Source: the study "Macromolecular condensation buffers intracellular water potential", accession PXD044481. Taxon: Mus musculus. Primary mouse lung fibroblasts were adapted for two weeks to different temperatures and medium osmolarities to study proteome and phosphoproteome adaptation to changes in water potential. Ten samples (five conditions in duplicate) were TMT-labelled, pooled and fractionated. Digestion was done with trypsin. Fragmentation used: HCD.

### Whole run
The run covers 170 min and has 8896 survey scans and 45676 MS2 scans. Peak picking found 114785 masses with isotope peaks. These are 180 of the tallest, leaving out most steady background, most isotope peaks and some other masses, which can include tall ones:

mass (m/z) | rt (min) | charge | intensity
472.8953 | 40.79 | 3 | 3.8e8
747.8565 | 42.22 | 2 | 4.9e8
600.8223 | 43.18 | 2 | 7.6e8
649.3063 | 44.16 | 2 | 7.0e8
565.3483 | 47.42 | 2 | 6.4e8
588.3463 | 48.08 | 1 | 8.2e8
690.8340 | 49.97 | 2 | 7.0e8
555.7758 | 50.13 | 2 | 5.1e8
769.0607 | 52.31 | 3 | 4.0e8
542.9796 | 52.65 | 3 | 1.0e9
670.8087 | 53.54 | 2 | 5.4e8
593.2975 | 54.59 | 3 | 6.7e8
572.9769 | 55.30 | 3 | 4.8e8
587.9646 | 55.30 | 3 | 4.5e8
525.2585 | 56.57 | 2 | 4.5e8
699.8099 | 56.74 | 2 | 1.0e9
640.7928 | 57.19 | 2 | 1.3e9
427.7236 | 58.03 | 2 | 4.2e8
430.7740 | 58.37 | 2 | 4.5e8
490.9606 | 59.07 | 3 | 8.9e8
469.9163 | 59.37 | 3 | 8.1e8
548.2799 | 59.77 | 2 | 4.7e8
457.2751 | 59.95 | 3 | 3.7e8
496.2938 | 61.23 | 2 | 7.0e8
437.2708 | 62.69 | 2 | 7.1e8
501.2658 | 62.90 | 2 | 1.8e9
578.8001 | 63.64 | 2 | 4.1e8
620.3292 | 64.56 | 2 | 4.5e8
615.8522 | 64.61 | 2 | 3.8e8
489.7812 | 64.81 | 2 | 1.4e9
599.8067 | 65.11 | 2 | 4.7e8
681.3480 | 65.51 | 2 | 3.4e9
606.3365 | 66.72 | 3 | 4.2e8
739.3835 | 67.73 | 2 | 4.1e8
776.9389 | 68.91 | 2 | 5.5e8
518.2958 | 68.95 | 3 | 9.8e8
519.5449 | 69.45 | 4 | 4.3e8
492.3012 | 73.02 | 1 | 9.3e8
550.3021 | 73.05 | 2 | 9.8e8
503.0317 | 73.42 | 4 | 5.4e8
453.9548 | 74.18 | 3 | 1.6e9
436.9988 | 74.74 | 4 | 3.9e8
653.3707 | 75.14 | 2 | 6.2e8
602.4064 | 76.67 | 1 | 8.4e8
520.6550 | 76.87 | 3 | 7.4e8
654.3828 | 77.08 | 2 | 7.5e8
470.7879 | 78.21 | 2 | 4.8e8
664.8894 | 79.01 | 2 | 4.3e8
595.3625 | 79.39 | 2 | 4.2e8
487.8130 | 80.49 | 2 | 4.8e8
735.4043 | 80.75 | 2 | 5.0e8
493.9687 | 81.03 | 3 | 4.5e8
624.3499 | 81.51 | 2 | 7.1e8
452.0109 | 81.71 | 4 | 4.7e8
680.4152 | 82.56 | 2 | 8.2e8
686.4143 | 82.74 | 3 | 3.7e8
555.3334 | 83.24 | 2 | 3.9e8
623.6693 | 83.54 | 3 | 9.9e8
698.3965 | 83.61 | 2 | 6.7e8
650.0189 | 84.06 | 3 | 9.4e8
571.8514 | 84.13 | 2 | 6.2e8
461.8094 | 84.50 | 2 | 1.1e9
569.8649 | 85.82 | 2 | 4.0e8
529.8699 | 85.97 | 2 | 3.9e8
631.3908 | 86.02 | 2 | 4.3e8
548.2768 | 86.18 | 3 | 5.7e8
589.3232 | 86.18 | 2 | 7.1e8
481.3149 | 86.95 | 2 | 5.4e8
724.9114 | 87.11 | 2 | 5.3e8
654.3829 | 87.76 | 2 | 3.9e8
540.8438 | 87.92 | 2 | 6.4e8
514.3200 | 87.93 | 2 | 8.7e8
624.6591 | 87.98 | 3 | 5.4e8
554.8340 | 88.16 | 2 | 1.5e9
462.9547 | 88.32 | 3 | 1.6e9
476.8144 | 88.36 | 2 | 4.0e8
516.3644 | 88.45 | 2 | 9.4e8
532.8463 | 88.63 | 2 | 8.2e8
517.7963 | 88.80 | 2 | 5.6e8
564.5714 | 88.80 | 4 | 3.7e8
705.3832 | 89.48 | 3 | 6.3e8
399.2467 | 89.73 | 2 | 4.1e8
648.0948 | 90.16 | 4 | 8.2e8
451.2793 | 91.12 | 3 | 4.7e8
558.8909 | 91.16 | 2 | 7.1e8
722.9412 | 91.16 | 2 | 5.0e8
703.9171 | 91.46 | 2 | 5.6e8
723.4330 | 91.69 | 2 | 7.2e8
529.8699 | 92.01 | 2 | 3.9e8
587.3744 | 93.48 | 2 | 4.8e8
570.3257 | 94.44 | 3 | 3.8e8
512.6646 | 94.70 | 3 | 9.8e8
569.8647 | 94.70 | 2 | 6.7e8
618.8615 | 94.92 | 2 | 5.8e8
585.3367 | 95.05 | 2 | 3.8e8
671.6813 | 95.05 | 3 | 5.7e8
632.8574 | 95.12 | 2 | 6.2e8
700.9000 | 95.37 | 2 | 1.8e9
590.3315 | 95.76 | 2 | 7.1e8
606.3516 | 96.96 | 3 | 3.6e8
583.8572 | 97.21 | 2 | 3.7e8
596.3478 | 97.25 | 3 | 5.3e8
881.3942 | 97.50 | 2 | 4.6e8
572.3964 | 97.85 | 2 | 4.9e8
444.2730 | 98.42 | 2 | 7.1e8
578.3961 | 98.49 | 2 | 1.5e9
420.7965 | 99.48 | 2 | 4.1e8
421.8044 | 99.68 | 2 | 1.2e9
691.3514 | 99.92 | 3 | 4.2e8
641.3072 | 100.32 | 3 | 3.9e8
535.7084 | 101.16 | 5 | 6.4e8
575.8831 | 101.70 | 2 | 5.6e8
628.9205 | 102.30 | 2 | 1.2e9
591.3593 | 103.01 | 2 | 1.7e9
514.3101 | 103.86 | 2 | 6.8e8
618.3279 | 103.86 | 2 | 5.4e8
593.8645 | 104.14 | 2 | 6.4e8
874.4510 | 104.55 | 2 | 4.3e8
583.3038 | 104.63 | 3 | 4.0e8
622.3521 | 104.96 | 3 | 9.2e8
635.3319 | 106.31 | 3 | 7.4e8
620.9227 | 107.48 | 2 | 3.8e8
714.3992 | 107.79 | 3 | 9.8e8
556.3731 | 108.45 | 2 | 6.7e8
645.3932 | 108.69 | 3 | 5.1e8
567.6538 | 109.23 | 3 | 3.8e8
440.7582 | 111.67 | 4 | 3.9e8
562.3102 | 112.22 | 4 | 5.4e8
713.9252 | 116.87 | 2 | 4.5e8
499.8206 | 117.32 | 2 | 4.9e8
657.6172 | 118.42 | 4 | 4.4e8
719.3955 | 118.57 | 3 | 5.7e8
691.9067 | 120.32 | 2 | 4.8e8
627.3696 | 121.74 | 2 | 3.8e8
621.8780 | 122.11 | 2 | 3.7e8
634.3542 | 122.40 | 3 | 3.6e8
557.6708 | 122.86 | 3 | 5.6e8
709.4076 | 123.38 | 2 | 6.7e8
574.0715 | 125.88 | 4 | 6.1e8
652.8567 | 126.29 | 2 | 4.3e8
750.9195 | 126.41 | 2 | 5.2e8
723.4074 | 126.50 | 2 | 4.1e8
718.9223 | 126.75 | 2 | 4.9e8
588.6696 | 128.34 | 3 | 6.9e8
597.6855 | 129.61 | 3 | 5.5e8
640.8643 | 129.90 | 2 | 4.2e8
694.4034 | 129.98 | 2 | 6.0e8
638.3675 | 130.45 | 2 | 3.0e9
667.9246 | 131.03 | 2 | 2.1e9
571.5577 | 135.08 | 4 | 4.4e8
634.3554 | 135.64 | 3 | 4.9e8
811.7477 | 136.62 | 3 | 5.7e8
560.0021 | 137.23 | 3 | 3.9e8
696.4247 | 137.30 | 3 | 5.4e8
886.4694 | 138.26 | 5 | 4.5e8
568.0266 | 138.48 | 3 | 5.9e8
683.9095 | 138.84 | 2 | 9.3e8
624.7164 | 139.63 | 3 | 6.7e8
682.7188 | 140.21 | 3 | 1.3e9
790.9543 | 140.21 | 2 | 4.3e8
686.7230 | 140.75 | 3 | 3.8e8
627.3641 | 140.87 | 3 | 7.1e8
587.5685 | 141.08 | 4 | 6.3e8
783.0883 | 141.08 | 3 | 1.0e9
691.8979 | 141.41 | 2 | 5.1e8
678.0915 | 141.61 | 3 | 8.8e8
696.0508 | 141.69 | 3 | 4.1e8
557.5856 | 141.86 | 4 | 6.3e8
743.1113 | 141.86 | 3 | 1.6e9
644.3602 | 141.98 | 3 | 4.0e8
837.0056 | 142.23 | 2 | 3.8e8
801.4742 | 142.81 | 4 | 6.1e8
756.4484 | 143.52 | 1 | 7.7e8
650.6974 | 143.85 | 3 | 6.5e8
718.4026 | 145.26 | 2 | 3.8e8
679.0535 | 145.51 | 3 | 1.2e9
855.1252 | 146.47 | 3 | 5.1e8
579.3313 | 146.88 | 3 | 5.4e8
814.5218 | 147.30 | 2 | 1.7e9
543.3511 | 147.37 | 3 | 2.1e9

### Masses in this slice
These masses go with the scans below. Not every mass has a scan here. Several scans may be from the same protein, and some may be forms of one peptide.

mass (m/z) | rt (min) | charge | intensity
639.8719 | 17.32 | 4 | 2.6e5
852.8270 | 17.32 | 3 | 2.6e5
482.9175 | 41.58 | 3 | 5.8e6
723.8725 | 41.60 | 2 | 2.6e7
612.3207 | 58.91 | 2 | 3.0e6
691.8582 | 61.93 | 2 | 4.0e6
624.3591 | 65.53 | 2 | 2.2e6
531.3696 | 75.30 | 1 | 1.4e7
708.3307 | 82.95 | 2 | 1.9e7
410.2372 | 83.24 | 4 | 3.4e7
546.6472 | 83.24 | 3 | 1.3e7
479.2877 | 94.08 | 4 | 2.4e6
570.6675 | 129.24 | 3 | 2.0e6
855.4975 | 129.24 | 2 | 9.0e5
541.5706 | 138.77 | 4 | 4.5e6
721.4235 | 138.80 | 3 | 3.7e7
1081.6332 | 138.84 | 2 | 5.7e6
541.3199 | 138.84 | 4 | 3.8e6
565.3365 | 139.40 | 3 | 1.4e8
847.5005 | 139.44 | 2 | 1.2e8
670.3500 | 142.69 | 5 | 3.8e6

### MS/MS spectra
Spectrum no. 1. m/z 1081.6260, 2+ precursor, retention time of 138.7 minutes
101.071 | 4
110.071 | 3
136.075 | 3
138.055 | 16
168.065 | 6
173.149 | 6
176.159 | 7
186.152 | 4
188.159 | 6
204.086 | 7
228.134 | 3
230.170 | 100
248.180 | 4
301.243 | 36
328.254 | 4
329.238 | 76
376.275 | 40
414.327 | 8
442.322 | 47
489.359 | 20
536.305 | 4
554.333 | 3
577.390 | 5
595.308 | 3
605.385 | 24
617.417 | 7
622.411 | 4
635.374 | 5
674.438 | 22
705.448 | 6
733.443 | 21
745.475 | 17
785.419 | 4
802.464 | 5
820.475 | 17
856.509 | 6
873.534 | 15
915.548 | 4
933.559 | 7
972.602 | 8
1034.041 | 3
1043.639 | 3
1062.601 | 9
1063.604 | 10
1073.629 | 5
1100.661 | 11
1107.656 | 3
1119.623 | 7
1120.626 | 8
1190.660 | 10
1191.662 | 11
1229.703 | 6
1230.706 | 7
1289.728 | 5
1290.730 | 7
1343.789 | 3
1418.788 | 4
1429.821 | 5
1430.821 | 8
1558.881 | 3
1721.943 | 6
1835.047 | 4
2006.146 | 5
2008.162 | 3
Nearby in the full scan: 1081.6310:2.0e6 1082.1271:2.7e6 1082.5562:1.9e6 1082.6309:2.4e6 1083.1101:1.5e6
Peak labels: 376.275 is y1, 489.359 is y2, 617.417 is y3, 674.438 is y4, 745.475 is y5, 873.534 is y6, 972.602 is y7, 1043.639 is y8, 1100.661 is y9, 1229.703 is y10, 1429.821 is y12, 329.238 is b1, 442.322 is b2, 605.385 is b3, 733.443 is b4, 820.475 is b5, 933.559 is b6, 1062.601 is b7, 1119.623 is b8, 1190.660 is b9, 1289.728 is b10, 856.509 is y6-17, 802.464 is b5-18, 915.548 is b6-18, 301.243 is a1, 414.327 is a2, 577.390 is a3, 705.448 is a4, 228.134 is int VQ, 101.071 is Imm-Q, 136.075 is Imm-Y, 230.170 is cleaved tag, 1063.604 is b7 isotope, 1120.626 is b8 isotope, 1191.662 is b9 isotope, 1230.706 is y10 isotope, 1290.730 is b10 isotope, 1430.821 is y12 isotope
Putative peptide: (+229.16)-VIYQSLEGAVQAGQLK(+229.16), probable
From: Plectin (Plec, Q9QXS1)

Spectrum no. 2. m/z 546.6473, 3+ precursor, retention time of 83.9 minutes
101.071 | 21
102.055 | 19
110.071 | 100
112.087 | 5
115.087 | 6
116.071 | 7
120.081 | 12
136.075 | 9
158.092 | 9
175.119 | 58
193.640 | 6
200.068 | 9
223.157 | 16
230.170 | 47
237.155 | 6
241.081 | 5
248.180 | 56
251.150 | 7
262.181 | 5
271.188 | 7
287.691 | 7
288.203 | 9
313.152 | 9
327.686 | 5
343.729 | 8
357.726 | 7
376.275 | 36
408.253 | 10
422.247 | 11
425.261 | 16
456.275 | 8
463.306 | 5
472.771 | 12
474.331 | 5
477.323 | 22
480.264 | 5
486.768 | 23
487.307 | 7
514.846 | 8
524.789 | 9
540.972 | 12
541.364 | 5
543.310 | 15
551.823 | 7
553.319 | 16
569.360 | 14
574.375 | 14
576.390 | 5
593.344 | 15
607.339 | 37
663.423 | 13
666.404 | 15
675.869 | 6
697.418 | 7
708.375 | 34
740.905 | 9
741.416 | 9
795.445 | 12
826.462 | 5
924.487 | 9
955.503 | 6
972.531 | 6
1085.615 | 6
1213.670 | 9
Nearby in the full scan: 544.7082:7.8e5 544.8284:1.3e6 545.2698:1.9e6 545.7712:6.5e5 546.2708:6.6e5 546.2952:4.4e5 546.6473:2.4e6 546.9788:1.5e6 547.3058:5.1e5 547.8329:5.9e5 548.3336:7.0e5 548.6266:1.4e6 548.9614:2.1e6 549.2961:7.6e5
Peak labels: 175.119 is y1, 288.203 is y2, 425.261 is y3, 553.319 is y4, 666.404 is y5, 795.445 is y6, 924.487 is y7, 193.640 is b1^2+, 237.155 is b2^2+, 357.726 is b4^2+, 422.247 is b5^2+, 972.531 is b6, 486.768 is b6^2+, 1085.615 is b7, 543.310 is b7^2+, 1213.670 is b8, 607.339 is b8^2+, 675.869 is b9^2+, 158.092 is y1-17, 456.275 is b2-17, 569.360 is b3-17, 697.418 is b4-17, 826.462 is b5-17, 955.503 is b6-17, 540.972 is precursor-17^3+, 223.157 is int HL-28, 251.150 is int HL, 101.071 is Imm-Q, 102.055 is Imm-E, 110.071 is Imm-H, 112.087 is Imm-R-17, 230.170 is cleaved tag
Putative peptide: (+229.16)-RSIQEELQHLR, secure
From: Plectin (Plec, Q9QXS1)

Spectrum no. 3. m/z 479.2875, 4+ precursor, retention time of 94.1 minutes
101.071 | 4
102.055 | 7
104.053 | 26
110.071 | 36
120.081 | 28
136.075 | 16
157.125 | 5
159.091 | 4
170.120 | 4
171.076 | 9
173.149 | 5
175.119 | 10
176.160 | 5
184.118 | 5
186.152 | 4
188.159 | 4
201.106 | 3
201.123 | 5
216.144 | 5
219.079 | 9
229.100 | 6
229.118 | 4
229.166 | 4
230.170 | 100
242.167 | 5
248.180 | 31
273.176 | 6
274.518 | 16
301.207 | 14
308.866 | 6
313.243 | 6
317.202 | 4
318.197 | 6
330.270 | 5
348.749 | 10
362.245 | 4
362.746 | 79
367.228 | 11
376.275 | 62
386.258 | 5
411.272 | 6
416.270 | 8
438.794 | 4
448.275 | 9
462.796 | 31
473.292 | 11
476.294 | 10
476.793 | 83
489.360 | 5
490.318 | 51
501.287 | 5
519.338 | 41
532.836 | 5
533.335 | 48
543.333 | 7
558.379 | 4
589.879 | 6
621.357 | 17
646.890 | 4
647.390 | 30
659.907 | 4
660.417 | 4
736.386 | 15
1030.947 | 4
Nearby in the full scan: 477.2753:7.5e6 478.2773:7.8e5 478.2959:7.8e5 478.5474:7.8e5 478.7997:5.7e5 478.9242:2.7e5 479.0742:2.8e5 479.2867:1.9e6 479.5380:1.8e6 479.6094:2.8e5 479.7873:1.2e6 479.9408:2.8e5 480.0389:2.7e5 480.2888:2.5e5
Peak labels: 376.275 is y1, 490.318 is y2, 621.357 is y3, 736.386 is y4, 367.228 is b1, 184.118 is b1^2+, 362.746 is b2^2+, 242.167 is b2^3+, 411.272 is b3^2+, 274.518 is b3^3+, 476.793 is b4^2+, 318.197 is b4^3+, 533.335 is b5^2+, 589.879 is b6^2+, 647.390 is b7^2+, 473.292 is y2-17, 201.106 is int PM-28, 201.123 is int ID-28, 229.100 is int PM, 229.118 is int ID, 104.053 is Imm-M, 110.071 is Imm-H, 230.170 is cleaved tag
Putative peptide: (+229.16)-HK(+229.16)PMLIDMNK(+229.16), secure
From: Plectin (Plec, Q9QXS1)

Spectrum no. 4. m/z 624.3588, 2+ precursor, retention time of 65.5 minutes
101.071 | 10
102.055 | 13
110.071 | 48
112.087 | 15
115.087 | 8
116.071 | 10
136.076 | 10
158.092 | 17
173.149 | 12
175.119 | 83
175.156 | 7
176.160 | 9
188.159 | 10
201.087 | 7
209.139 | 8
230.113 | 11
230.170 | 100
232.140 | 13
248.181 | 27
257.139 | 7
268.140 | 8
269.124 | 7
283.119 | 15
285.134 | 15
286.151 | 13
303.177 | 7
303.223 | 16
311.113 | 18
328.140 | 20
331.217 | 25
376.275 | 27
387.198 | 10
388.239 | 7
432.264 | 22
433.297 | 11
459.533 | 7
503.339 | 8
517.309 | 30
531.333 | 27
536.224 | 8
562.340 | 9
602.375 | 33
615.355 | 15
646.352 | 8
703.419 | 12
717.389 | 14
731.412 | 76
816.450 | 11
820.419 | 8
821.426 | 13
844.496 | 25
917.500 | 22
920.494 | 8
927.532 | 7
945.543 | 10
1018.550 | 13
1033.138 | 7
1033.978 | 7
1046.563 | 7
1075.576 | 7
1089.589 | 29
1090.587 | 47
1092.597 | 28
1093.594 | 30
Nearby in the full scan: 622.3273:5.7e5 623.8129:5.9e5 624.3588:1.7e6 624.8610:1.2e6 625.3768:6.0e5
Peak labels: 175.119 is y1, 303.177 is y2, 517.309 is y4, 646.352 is y5, 717.389 is y6, 816.450 is y7, 917.500 is y8, 331.217 is b1, 432.264 is b2, 531.333 is b3, 602.375 is b4, 731.412 is b5, 844.496 is b6, 945.543 is b7, 158.092 is y1-17, 286.151 is y2-17, 387.198 is y3-17, 927.532 is b7-18, 303.223 is a1, 503.339 is a3, 703.419 is a5, 615.355 is precursor-18^2+, 201.087 is int AE, 230.113 is int TQ, 101.071 is Imm-Q, 102.055 is Imm-E, 112.087 is Imm-R-17, 230.170 is cleaved tag
Putative peptide: (+229.16)-TTVAELTQR, secure
From: Plectin (Plec, Q9QXS1)

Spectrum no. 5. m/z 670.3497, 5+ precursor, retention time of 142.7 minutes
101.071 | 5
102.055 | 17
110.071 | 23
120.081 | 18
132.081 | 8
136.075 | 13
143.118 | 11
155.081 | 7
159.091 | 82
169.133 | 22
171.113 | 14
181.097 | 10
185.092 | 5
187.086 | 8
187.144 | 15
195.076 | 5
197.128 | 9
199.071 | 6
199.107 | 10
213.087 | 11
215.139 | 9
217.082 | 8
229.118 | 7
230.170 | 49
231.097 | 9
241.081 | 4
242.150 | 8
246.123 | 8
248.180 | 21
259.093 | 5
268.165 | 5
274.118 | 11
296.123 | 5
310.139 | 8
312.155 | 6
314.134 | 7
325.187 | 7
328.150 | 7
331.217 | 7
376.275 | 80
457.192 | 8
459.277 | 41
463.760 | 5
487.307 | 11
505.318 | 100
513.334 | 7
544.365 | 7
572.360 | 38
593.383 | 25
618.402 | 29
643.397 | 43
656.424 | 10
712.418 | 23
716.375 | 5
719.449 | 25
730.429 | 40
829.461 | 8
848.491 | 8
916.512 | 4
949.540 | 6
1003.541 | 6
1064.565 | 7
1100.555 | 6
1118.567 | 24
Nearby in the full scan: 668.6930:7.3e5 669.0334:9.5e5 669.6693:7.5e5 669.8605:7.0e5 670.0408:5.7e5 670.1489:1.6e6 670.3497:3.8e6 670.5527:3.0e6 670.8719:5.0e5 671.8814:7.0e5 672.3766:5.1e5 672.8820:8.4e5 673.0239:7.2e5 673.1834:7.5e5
Peak labels: 376.275 is y1, 505.318 is y2, 618.402 is y3, 719.449 is y4, 848.491 is y5, 949.540 is y6, 1064.565 is y7, 331.217 is b1, 459.277 is b2, 572.360 is b3, 643.397 is b4, 730.429 is b5, 916.512 is b6, 1003.541 is b7, 1118.567 is b8, 487.307 is y2-18, 712.418 is b5-18, 1100.555 is b8-18, 544.365 is a3, 143.118 is int VA-28, 155.081 is int GP, 169.133 is int PV-28, 171.113 is int VA, 181.097 is int PT-18, 185.092 is int DP-28, 187.144 is int TL-28, 197.128 is int PV, 199.071 is int DT-18, 199.107 is int PT, 213.087 is int DP, 215.139 is int TL, 217.082 is int DT, 229.118 is int LD, 231.097 is int TE, 241.081 is int EE-18, 242.150 is int QL, 246.123 is int SW-28, 259.093 is int EE, 268.165 is int PVA, 274.118 is int SW, 296.123 is int DPT-18, 310.139 is int PTE-18, 314.134 is int DPT, 325.187 is int GPVA, 328.150 is int PTE, 457.192 is int PTEE, 101.071 is Imm-Q, 102.055 is Imm-E, 159.091 is Imm-W, 230.170 is cleaved tag
Putative peptide: (+229.16)-TQLASWSDPTEETGPVAGILDTETLEK(+229.16) via the M+1 peak, secure
From: Plectin (Plec, Q9QXS1)

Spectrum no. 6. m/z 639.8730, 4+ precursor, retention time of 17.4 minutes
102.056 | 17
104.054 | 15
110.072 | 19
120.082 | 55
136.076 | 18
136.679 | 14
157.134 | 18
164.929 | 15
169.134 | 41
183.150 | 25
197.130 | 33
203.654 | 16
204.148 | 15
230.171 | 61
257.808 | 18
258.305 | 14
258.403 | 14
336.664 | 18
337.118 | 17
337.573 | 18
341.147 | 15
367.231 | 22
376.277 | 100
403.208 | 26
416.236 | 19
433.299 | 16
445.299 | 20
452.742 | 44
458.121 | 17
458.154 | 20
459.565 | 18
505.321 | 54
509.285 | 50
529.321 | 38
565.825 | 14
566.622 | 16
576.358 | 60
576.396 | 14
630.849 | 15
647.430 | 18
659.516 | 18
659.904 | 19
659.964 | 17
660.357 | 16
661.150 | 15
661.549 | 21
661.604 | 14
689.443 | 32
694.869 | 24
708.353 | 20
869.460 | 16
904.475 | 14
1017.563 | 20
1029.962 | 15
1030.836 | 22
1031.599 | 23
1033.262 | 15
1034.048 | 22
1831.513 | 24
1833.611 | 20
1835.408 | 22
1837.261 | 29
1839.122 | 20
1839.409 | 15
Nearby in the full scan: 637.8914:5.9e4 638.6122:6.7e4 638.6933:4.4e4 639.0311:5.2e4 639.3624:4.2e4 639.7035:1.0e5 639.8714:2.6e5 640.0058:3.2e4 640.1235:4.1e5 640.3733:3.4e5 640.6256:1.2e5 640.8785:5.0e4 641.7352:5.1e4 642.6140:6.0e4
Peak labels: 376.277 is y1, 505.321 is y2, 576.358 is y3, 689.443 is y4, 367.231 is b1, 708.353 is b4, 403.208 is b5^2+, 904.475 is b6, 452.742 is b6^2+, 1017.563 is b7, 509.285 is b7^2+, 565.825 is b8^2+, 694.869 is b10^2+, 102.056 is Imm-E, 110.072 is Imm-H, 230.171 is cleaved tag
Putative peptide: (+229.16)-HPDEPVLLEEPVVLALAEK(+229.16), secure
From: Aldo-keto reductase family 1 member A1 (Akr1a1, Q9JII6)

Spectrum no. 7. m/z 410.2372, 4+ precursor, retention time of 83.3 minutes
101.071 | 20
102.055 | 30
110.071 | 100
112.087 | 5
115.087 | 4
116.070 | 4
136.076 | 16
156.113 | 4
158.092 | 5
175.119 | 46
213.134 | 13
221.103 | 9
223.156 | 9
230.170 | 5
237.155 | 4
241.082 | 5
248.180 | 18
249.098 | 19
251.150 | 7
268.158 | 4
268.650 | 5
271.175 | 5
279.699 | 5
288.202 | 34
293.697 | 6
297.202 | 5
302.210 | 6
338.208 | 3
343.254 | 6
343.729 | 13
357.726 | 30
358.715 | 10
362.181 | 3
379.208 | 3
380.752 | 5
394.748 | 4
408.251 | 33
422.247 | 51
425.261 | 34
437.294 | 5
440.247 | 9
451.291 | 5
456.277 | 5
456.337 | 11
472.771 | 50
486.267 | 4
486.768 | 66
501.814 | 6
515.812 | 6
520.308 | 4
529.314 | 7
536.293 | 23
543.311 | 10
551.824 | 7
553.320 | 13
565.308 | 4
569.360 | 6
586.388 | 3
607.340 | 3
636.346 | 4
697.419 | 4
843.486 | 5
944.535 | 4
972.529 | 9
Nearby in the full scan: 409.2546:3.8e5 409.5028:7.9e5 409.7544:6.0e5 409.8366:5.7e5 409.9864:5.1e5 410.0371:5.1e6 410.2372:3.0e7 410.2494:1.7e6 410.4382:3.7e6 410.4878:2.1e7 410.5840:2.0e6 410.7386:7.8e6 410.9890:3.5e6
Same neutral mass as scan 2, at another charge. Recurring here: scan 2's b6, b6^2+, b7^2+, b8^2+, y1, y2, y3 and y4.
Peak labels: 175.119 is y1, 288.202 is y2, 425.261 is y3, 213.134 is y3^2+, 553.320 is y4, 237.155 is b2^2+, 586.388 is b3, 293.697 is b3^2+, 357.726 is b4^2+, 843.486 is b5, 422.247 is b5^2+, 972.529 is b6, 486.768 is b6^2+, 543.311 is b7^2+, 607.340 is b8^2+, 158.092 is y1-17, 271.175 is y2-17, 536.293 is y4-17, 268.650 is y4-17^2+, 456.277 is b2-17, 569.360 is b3-17, 697.419 is b4-17, 944.535 is a6, 223.156 is int HL-28, 251.150 is int HL, 379.208 is int LQH, 101.071 is Imm-Q, 102.055 is Imm-E, 110.071 is Imm-H, 112.087 is Imm-R-17, 230.170 is cleaved tag
Putative peptide: (+229.16)-RSIQEELQHLR, secure
From: Plectin (Plec, Q9QXS1)

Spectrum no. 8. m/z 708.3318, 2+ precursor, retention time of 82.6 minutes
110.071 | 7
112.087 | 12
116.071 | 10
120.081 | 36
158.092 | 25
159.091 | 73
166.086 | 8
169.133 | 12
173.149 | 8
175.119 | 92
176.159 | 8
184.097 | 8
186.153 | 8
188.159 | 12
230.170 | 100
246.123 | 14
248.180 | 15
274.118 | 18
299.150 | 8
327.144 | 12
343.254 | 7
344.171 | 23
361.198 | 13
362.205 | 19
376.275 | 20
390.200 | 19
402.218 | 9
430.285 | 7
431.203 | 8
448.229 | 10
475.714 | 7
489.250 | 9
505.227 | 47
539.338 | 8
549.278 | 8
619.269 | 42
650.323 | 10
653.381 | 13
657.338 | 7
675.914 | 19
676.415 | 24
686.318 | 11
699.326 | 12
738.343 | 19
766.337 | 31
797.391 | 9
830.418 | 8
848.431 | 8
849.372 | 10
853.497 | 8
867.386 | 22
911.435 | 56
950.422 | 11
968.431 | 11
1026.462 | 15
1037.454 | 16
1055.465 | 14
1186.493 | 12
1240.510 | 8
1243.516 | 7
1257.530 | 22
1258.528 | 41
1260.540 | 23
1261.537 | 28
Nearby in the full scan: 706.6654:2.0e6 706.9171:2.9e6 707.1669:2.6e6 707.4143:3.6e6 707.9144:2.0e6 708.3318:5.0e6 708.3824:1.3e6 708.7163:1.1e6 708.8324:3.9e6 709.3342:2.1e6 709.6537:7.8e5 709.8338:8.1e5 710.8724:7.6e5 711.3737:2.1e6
Peak labels: 175.119 is y1, 361.198 is y2, 448.229 is y3, 549.278 is y4, 650.323 is y5, 797.391 is y6, 911.435 is y7, 1026.462 is y8, 390.200 is b1, 505.227 is b2, 619.269 is b3, 766.337 is b4, 867.386 is b5, 968.431 is b6, 1055.465 is b7, 158.092 is y1-17, 344.171 is y2-17, 431.203 is y3-17, 849.372 is b5-18, 950.422 is b6-18, 1037.454 is b7-18, 362.205 is a1, 738.343 is a4, 699.326 is precursor-18^2+, 246.123 is int SW-28, 274.118 is int SW, 112.087 is Imm-R-17, 120.081 is Imm-F, 159.091 is Imm-W, 230.170 is cleaved tag
Putative peptide: (+229.16)-C(+57.02)DNFTTSWR, secure
From: Plectin (Plec, Q9QXS1)

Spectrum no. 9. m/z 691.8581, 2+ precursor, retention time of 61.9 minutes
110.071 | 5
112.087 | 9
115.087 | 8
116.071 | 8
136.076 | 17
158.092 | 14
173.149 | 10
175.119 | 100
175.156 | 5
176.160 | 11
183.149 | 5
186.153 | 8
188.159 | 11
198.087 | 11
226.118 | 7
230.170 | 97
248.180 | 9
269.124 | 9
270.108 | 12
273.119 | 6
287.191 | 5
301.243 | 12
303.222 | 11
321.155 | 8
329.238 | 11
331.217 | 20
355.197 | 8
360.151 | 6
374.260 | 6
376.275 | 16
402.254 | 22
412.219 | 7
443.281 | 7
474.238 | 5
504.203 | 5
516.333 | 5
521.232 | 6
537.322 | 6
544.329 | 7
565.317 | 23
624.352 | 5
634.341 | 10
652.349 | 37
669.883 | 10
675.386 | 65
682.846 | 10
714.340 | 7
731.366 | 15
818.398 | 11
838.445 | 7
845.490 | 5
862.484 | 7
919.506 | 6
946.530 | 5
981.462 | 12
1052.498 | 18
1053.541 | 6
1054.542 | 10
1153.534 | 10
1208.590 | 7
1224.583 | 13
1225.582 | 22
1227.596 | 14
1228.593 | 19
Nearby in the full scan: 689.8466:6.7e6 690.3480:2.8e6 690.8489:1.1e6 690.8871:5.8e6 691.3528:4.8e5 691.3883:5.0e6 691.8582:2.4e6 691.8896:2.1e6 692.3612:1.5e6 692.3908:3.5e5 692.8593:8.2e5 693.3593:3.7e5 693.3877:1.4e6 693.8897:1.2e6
Peak labels: 175.119 is y1, 521.232 is y5, 731.366 is y7, 818.398 is y8, 981.462 is y9, 1052.498 is y10, 331.217 is b1, 402.254 is b2, 565.317 is b3, 652.349 is b4, 862.484 is b6, 919.506 is b7, 1208.590 is b10, 158.092 is y1-17, 273.119 is y2-17, 360.151 is y3-17, 504.203 is y5-17, 714.340 is y7-17, 634.341 is b4-18, 303.222 is a1, 374.260 is a2, 537.322 is a3, 624.352 is a4, 682.846 is precursor-18^2+, 355.197 is int SPLG, 112.087 is Imm-R-17, 136.076 is Imm-Y, 230.170 is cleaved tag
Putative peptide: (+229.16)-TAYSPLGSSDR, secure
From: Aldo-keto reductase family 1 member A1 (Akr1a1, Q9JII6)

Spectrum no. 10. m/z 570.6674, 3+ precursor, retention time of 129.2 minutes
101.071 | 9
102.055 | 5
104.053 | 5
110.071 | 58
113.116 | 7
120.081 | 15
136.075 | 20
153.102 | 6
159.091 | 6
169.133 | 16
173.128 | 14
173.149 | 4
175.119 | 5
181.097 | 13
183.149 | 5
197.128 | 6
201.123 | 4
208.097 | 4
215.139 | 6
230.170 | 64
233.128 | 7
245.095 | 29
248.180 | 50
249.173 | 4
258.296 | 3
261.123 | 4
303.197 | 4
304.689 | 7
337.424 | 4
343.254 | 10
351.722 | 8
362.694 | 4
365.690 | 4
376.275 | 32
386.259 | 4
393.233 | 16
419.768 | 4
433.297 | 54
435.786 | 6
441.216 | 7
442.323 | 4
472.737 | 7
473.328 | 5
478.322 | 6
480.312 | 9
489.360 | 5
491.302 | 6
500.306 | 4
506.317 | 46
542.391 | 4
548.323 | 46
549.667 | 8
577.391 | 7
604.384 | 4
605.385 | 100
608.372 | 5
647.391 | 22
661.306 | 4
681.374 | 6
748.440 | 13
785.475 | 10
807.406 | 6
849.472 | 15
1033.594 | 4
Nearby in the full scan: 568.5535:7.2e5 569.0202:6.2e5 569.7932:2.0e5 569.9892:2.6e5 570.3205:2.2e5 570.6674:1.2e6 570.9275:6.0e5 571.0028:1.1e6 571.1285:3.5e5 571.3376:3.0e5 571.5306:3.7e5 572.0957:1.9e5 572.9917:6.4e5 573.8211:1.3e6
Peak labels: 376.275 is y1, 433.297 is y2, 548.323 is y3, 647.391 is y4, 748.440 is y5, 393.233 is b1, 506.317 is b2, 605.385 is b3, 849.472 is b5, 785.475 is b5-64, 478.322 is a2, 577.391 is a3, 169.133 is int VP-28, 173.128 is int TV-28, 197.128 is int VP, 201.123 is int TV, 215.139 is int IT, 245.095 is int PM(+15.99), 104.053 is Imm-M, 136.075 is Imm-Y, 230.170 is cleaved tag
Putative peptide: (+229.16)-YIVPM(+15.99)ITVDGK(+229.16), secure
From: Aldo-keto reductase family 1 member A1 (Akr1a1, Q9JII6)

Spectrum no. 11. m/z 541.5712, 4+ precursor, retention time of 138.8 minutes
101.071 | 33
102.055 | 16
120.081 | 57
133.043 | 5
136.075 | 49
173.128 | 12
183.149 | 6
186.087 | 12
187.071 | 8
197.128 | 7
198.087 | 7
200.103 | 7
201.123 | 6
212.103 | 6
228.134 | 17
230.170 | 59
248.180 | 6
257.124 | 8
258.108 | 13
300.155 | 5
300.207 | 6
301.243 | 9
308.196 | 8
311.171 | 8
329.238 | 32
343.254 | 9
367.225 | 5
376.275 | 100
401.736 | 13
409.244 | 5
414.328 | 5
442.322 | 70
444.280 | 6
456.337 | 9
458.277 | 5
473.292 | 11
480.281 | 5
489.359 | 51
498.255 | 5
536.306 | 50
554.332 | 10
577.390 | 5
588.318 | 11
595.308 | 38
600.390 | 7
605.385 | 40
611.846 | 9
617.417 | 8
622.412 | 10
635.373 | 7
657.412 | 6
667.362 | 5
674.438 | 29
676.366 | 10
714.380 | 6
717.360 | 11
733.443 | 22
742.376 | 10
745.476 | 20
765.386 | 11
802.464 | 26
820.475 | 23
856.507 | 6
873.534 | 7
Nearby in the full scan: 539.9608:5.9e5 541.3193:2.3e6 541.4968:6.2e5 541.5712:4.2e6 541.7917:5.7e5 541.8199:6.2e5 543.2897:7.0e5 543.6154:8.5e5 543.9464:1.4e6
Peak labels: 376.275 is y1, 489.359 is y2, 617.417 is y3, 674.438 is y4, 745.476 is y5, 873.534 is y6, 329.238 is b1, 442.322 is b2, 605.385 is b3, 733.443 is b4, 820.475 is b5, 600.390 is y3-17, 657.412 is y4-17, 856.507 is y6-17, 802.464 is b5-18, 301.243 is a1, 414.328 is a2, 577.390 is a3, 173.128 is int SL-28, 186.087 is int GQ, 187.071 is int EG, 200.103 is int QA, 201.123 is int SL, 228.134 is int VQ, 257.124 is int QAG, 258.108 is int EGA, 300.155 is int LEG, 101.071 is Imm-Q, 102.055 is Imm-E, 136.075 is Imm-Y, 230.170 is cleaved tag
Putative peptide: (+229.16)-VIYQSLEGAVQAGQLK(+229.16) via the M+1 peak, secure
From: Plectin (Plec, Q9QXS1)

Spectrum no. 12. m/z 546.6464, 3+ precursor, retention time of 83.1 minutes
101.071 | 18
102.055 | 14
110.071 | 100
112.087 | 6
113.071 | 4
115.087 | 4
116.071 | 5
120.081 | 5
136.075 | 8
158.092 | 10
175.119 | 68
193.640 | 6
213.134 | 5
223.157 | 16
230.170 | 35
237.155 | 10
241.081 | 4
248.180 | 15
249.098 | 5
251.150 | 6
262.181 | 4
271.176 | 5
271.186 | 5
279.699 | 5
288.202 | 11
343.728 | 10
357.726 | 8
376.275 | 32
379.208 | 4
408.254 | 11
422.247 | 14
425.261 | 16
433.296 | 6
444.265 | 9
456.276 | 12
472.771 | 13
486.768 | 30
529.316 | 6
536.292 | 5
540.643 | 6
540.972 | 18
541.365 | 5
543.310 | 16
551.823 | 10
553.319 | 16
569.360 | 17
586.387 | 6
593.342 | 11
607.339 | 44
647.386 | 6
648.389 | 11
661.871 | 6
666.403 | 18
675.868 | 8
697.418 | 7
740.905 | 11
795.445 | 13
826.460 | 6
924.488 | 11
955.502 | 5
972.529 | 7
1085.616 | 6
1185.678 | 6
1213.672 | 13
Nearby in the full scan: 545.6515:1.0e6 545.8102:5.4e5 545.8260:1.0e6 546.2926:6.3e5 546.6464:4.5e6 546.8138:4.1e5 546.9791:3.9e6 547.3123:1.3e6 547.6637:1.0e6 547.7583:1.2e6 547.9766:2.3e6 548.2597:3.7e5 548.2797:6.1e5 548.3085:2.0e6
Same neutral mass as scan 7, in a different charge state and at about the same time. Shared peaks include that scan's b6^2+, b7^2+, b8^2+, y1, y2, y3, y3^2+ and y4.
Peak labels: 175.119 is y1, 288.202 is y2, 425.261 is y3, 213.134 is y3^2+, 553.319 is y4, 666.403 is y5, 795.445 is y6, 924.488 is y7, 193.640 is b1^2+, 237.155 is b2^2+, 586.387 is b3, 357.726 is b4^2+, 422.247 is b5^2+, 972.529 is b6, 486.768 is b6^2+, 1085.616 is b7, 543.310 is b7^2+, 1213.672 is b8, 607.339 is b8^2+, 675.868 is b9^2+, 158.092 is y1-17, 271.176 is y2-17, 536.292 is y4-17, 456.276 is b2-17, 569.360 is b3-17, 697.418 is b4-17, 826.460 is b5-17, 955.502 is b6-17, 1185.678 is a8, 540.643 is precursor-18^3+, 540.972 is precursor-17^3+, 223.157 is int HL-28, 251.150 is int HL, 379.208 is int LQH, 101.071 is Imm-Q, 102.055 is Imm-E, 110.071 is Imm-H, 112.087 is Imm-R-17, 230.170 is cleaved tag
Putative peptide: (+229.16)-RSIQEELQHLR, secure
From: Plectin (Plec, Q9QXS1)

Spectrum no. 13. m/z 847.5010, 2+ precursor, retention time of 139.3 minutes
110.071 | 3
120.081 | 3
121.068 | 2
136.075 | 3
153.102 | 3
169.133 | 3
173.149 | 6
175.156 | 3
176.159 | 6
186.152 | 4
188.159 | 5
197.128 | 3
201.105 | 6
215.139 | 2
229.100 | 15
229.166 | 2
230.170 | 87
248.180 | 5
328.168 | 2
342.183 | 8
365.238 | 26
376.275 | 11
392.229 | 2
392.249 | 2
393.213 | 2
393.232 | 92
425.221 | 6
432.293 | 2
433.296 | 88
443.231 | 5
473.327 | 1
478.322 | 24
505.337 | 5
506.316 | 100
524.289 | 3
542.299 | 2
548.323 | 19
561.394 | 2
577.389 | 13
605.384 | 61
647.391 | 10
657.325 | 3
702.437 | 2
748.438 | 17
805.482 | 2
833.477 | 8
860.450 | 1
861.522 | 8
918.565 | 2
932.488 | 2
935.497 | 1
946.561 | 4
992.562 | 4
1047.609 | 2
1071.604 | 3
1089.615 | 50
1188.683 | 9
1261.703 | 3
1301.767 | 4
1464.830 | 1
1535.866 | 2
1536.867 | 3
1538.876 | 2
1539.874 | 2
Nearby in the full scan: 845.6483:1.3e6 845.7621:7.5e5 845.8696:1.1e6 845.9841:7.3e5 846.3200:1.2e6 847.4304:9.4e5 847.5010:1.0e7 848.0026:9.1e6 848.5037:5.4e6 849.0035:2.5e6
Relative to scan 10, the neutral mass is about 15.99 Da lighter. The peaks in common include scan 10's b1, b2, b3, y1, y2, y3, y4 and y5. Shifted by that mass: that scan's b5 to 833.477.
Peak labels: 376.275 is y1, 433.296 is y2, 548.323 is y3, 647.391 is y4, 748.438 is y5, 861.522 is y6, 992.562 is y7, 1089.615 is y8, 1188.683 is y9, 1301.767 is y10, 393.232 is b1, 506.316 is b2, 605.384 is b3, 702.437 is b4, 833.477 is b5, 946.561 is b6, 1047.609 is b7, 1261.703 is b9, 1071.604 is y8-18, 365.238 is a1, 478.322 is a2, 577.389 is a3, 805.482 is a5, 918.565 is a6, 169.133 is int VP-28, 197.128 is int VP, 201.105 is int PM-28, 215.139 is int IT, 229.100 is int PM, 328.168 is int VPM, 342.183 is int PMI, 443.231 is int PMIT, 542.299 is int PMITV, 657.325 is int PMITVD, 136.075 is Imm-Y, 230.170 is cleaved tag
Putative peptide: (+229.16)-YIVPMITVDGK(+229.16), secure
From: Aldo-keto reductase family 1 member A1 (Akr1a1, Q9JII6)

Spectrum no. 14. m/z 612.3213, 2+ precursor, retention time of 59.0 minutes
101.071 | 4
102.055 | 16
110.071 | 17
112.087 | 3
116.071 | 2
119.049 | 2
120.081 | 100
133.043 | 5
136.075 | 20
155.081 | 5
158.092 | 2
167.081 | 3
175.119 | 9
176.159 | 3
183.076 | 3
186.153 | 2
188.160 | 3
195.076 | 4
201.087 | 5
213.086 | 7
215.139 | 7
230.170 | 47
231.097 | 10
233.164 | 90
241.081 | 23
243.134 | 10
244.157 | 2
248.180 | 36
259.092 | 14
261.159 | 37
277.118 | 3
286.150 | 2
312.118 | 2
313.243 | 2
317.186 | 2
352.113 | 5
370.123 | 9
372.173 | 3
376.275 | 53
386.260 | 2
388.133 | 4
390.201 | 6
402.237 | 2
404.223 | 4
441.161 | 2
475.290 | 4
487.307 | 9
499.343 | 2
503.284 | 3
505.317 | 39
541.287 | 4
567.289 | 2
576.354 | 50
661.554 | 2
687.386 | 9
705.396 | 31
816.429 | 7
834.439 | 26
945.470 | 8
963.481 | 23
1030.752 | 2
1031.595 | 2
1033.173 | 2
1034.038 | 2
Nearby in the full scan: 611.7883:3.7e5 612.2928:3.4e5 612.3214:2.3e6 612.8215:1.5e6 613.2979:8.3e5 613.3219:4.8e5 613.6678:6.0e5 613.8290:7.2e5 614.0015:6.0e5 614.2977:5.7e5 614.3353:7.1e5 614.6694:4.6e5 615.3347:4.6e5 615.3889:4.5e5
Peak labels: 376.275 is y1, 505.317 is y2, 576.354 is y3, 705.396 is y4, 834.439 is y5, 963.481 is y6, 261.159 is b2, 390.201 is b3, 487.307 is y2-18, 687.386 is y4-18, 816.429 is y5-18, 945.470 is y6-18, 233.164 is a2, 183.076 is int EA-18, 201.087 is int EA, 215.139 is int LE-28, 231.097 is int EE-28, 241.081 is int EE-18, 243.134 is int LE, 259.092 is int EE, 370.123 is int EEE-18, 372.173 is int LEE, 388.133 is int EEE, 102.055 is Imm-E, 120.081 is Imm-F, 230.170 is cleaved tag
Putative peptide: FLEEEAEK(+229.16), secure
From: Plectin (Plec, Q9QXS1)

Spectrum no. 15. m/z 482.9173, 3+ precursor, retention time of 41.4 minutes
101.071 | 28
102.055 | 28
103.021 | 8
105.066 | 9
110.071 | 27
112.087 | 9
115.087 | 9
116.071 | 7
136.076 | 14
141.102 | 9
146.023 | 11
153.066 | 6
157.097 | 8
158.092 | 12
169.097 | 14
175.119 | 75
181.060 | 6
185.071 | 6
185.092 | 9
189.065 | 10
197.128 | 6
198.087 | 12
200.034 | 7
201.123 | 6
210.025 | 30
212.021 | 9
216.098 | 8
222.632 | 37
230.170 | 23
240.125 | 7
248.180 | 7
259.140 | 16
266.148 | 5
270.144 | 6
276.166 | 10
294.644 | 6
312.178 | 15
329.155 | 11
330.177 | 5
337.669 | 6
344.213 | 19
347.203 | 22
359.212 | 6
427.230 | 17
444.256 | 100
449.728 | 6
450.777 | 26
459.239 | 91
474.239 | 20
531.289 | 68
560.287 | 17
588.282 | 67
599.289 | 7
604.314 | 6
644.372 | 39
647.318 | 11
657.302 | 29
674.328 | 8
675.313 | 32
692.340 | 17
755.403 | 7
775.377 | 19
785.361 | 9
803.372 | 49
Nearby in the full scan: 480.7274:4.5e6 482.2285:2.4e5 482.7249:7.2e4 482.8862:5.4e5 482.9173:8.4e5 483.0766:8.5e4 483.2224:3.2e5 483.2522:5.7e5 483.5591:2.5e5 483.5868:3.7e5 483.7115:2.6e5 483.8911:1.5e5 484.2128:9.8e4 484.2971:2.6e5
Peak labels: 175.119 is y1, 276.166 is y2, 347.203 is y3, 444.256 is y4, 222.632 is y4^2+, 531.289 is y5, 266.148 is y5^2+, 644.372 is y6, 344.213 is b1, 459.239 is b2, 588.282 is b3, 675.313 is b4, 803.372 is b5, 158.092 is y1-17, 259.140 is y2-17, 330.177 is y3-17, 427.230 is y4-17, 755.403 is y7-17, 657.302 is b4-18, 785.361 is b5-18, 560.287 is a3, 647.318 is a4, 775.377 is a5, 141.102 is int PA-28, 157.097 is int SP-28, 169.097 is int PA, 185.092 is int SP, 198.087 is int SQ-18, 201.123 is int LS, 216.098 is int SQ, 270.144 is int PAT, 101.071 is Imm-Q, 102.055 is Imm-E, 112.087 is Imm-R-17, 230.170 is cleaved tag
Putative peptide: (+229.16)-NDESQLSPATR, secure
From: Plectin (Plec, Q9QXS1)

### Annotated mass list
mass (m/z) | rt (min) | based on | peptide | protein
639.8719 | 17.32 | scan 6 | (+229.16)-HPDEPVLLEEPVVLALAEK(+229.16) | Akr1a1
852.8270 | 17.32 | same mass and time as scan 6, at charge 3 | (+229.16)-HPDEPVLLEEPVVLALAEK(+229.16) | Akr1a1
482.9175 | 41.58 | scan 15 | (+229.16)-NDESQLSPATR | Plec
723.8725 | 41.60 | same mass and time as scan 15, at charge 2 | (+229.16)-NDESQLSPATR | Plec
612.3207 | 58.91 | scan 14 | FLEEEAEK(+229.16) | Plec
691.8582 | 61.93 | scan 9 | (+229.16)-TAYSPLGSSDR | Akr1a1
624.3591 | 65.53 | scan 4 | (+229.16)-TTVAELTQR | Plec
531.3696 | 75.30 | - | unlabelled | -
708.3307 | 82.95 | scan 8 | (+229.16)-C(+57.02)DNFTTSWR | Plec
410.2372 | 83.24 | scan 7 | (+229.16)-RSIQEELQHLR | Plec
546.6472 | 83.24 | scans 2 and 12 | (+229.16)-RSIQEELQHLR | Plec
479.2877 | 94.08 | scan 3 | (+229.16)-HK(+229.16)PMLIDMNK(+229.16) | Plec
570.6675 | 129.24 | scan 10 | (+229.16)-YIVPM(+15.99)ITVDGK(+229.16) | Akr1a1
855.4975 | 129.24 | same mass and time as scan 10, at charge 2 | (+229.16)-YIVPM(+15.99)ITVDGK(+229.16) | Akr1a1
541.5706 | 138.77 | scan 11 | (+229.16)-VIYQSLEGAVQAGQLK(+229.16) via the M+1 peak | Plec
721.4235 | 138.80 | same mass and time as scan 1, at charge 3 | (+229.16)-VIYQSLEGAVQAGQLK(+229.16) | Plec
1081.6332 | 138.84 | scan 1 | (+229.16)-VIYQSLEGAVQAGQLK(+229.16) | Plec
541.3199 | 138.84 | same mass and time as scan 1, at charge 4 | (+229.16)-VIYQSLEGAVQAGQLK(+229.16) | Plec
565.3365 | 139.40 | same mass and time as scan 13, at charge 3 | (+229.16)-YIVPMITVDGK(+229.16) | Akr1a1
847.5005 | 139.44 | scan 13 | (+229.16)-YIVPMITVDGK(+229.16) | Akr1a1
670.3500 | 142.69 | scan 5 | (+229.16)-TQLASWSDPTEETGPVAGILDTETLEK(+229.16) via the M+1 peak | Plec

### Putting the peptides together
- Scans 1, 2, 3, 4, 5, 7, 8, 11, 12, 14 and 15: 8 peptides of Plectin (Plec, Q9QXS1). These scans cover residues 328-336, 348-357, 489-504, 722-732, 1561-1571, 2410-2417, 2821-2829 and 4409-4435 of its 4691 residues.
- Scans 6, 9, 10 and 13: 3 peptides of Aldo-keto reductase family 1 member A1 (Akr1a1, Q9JII6). These scans cover residues 208-218, 222-240 and 298-308 of its 325 residues.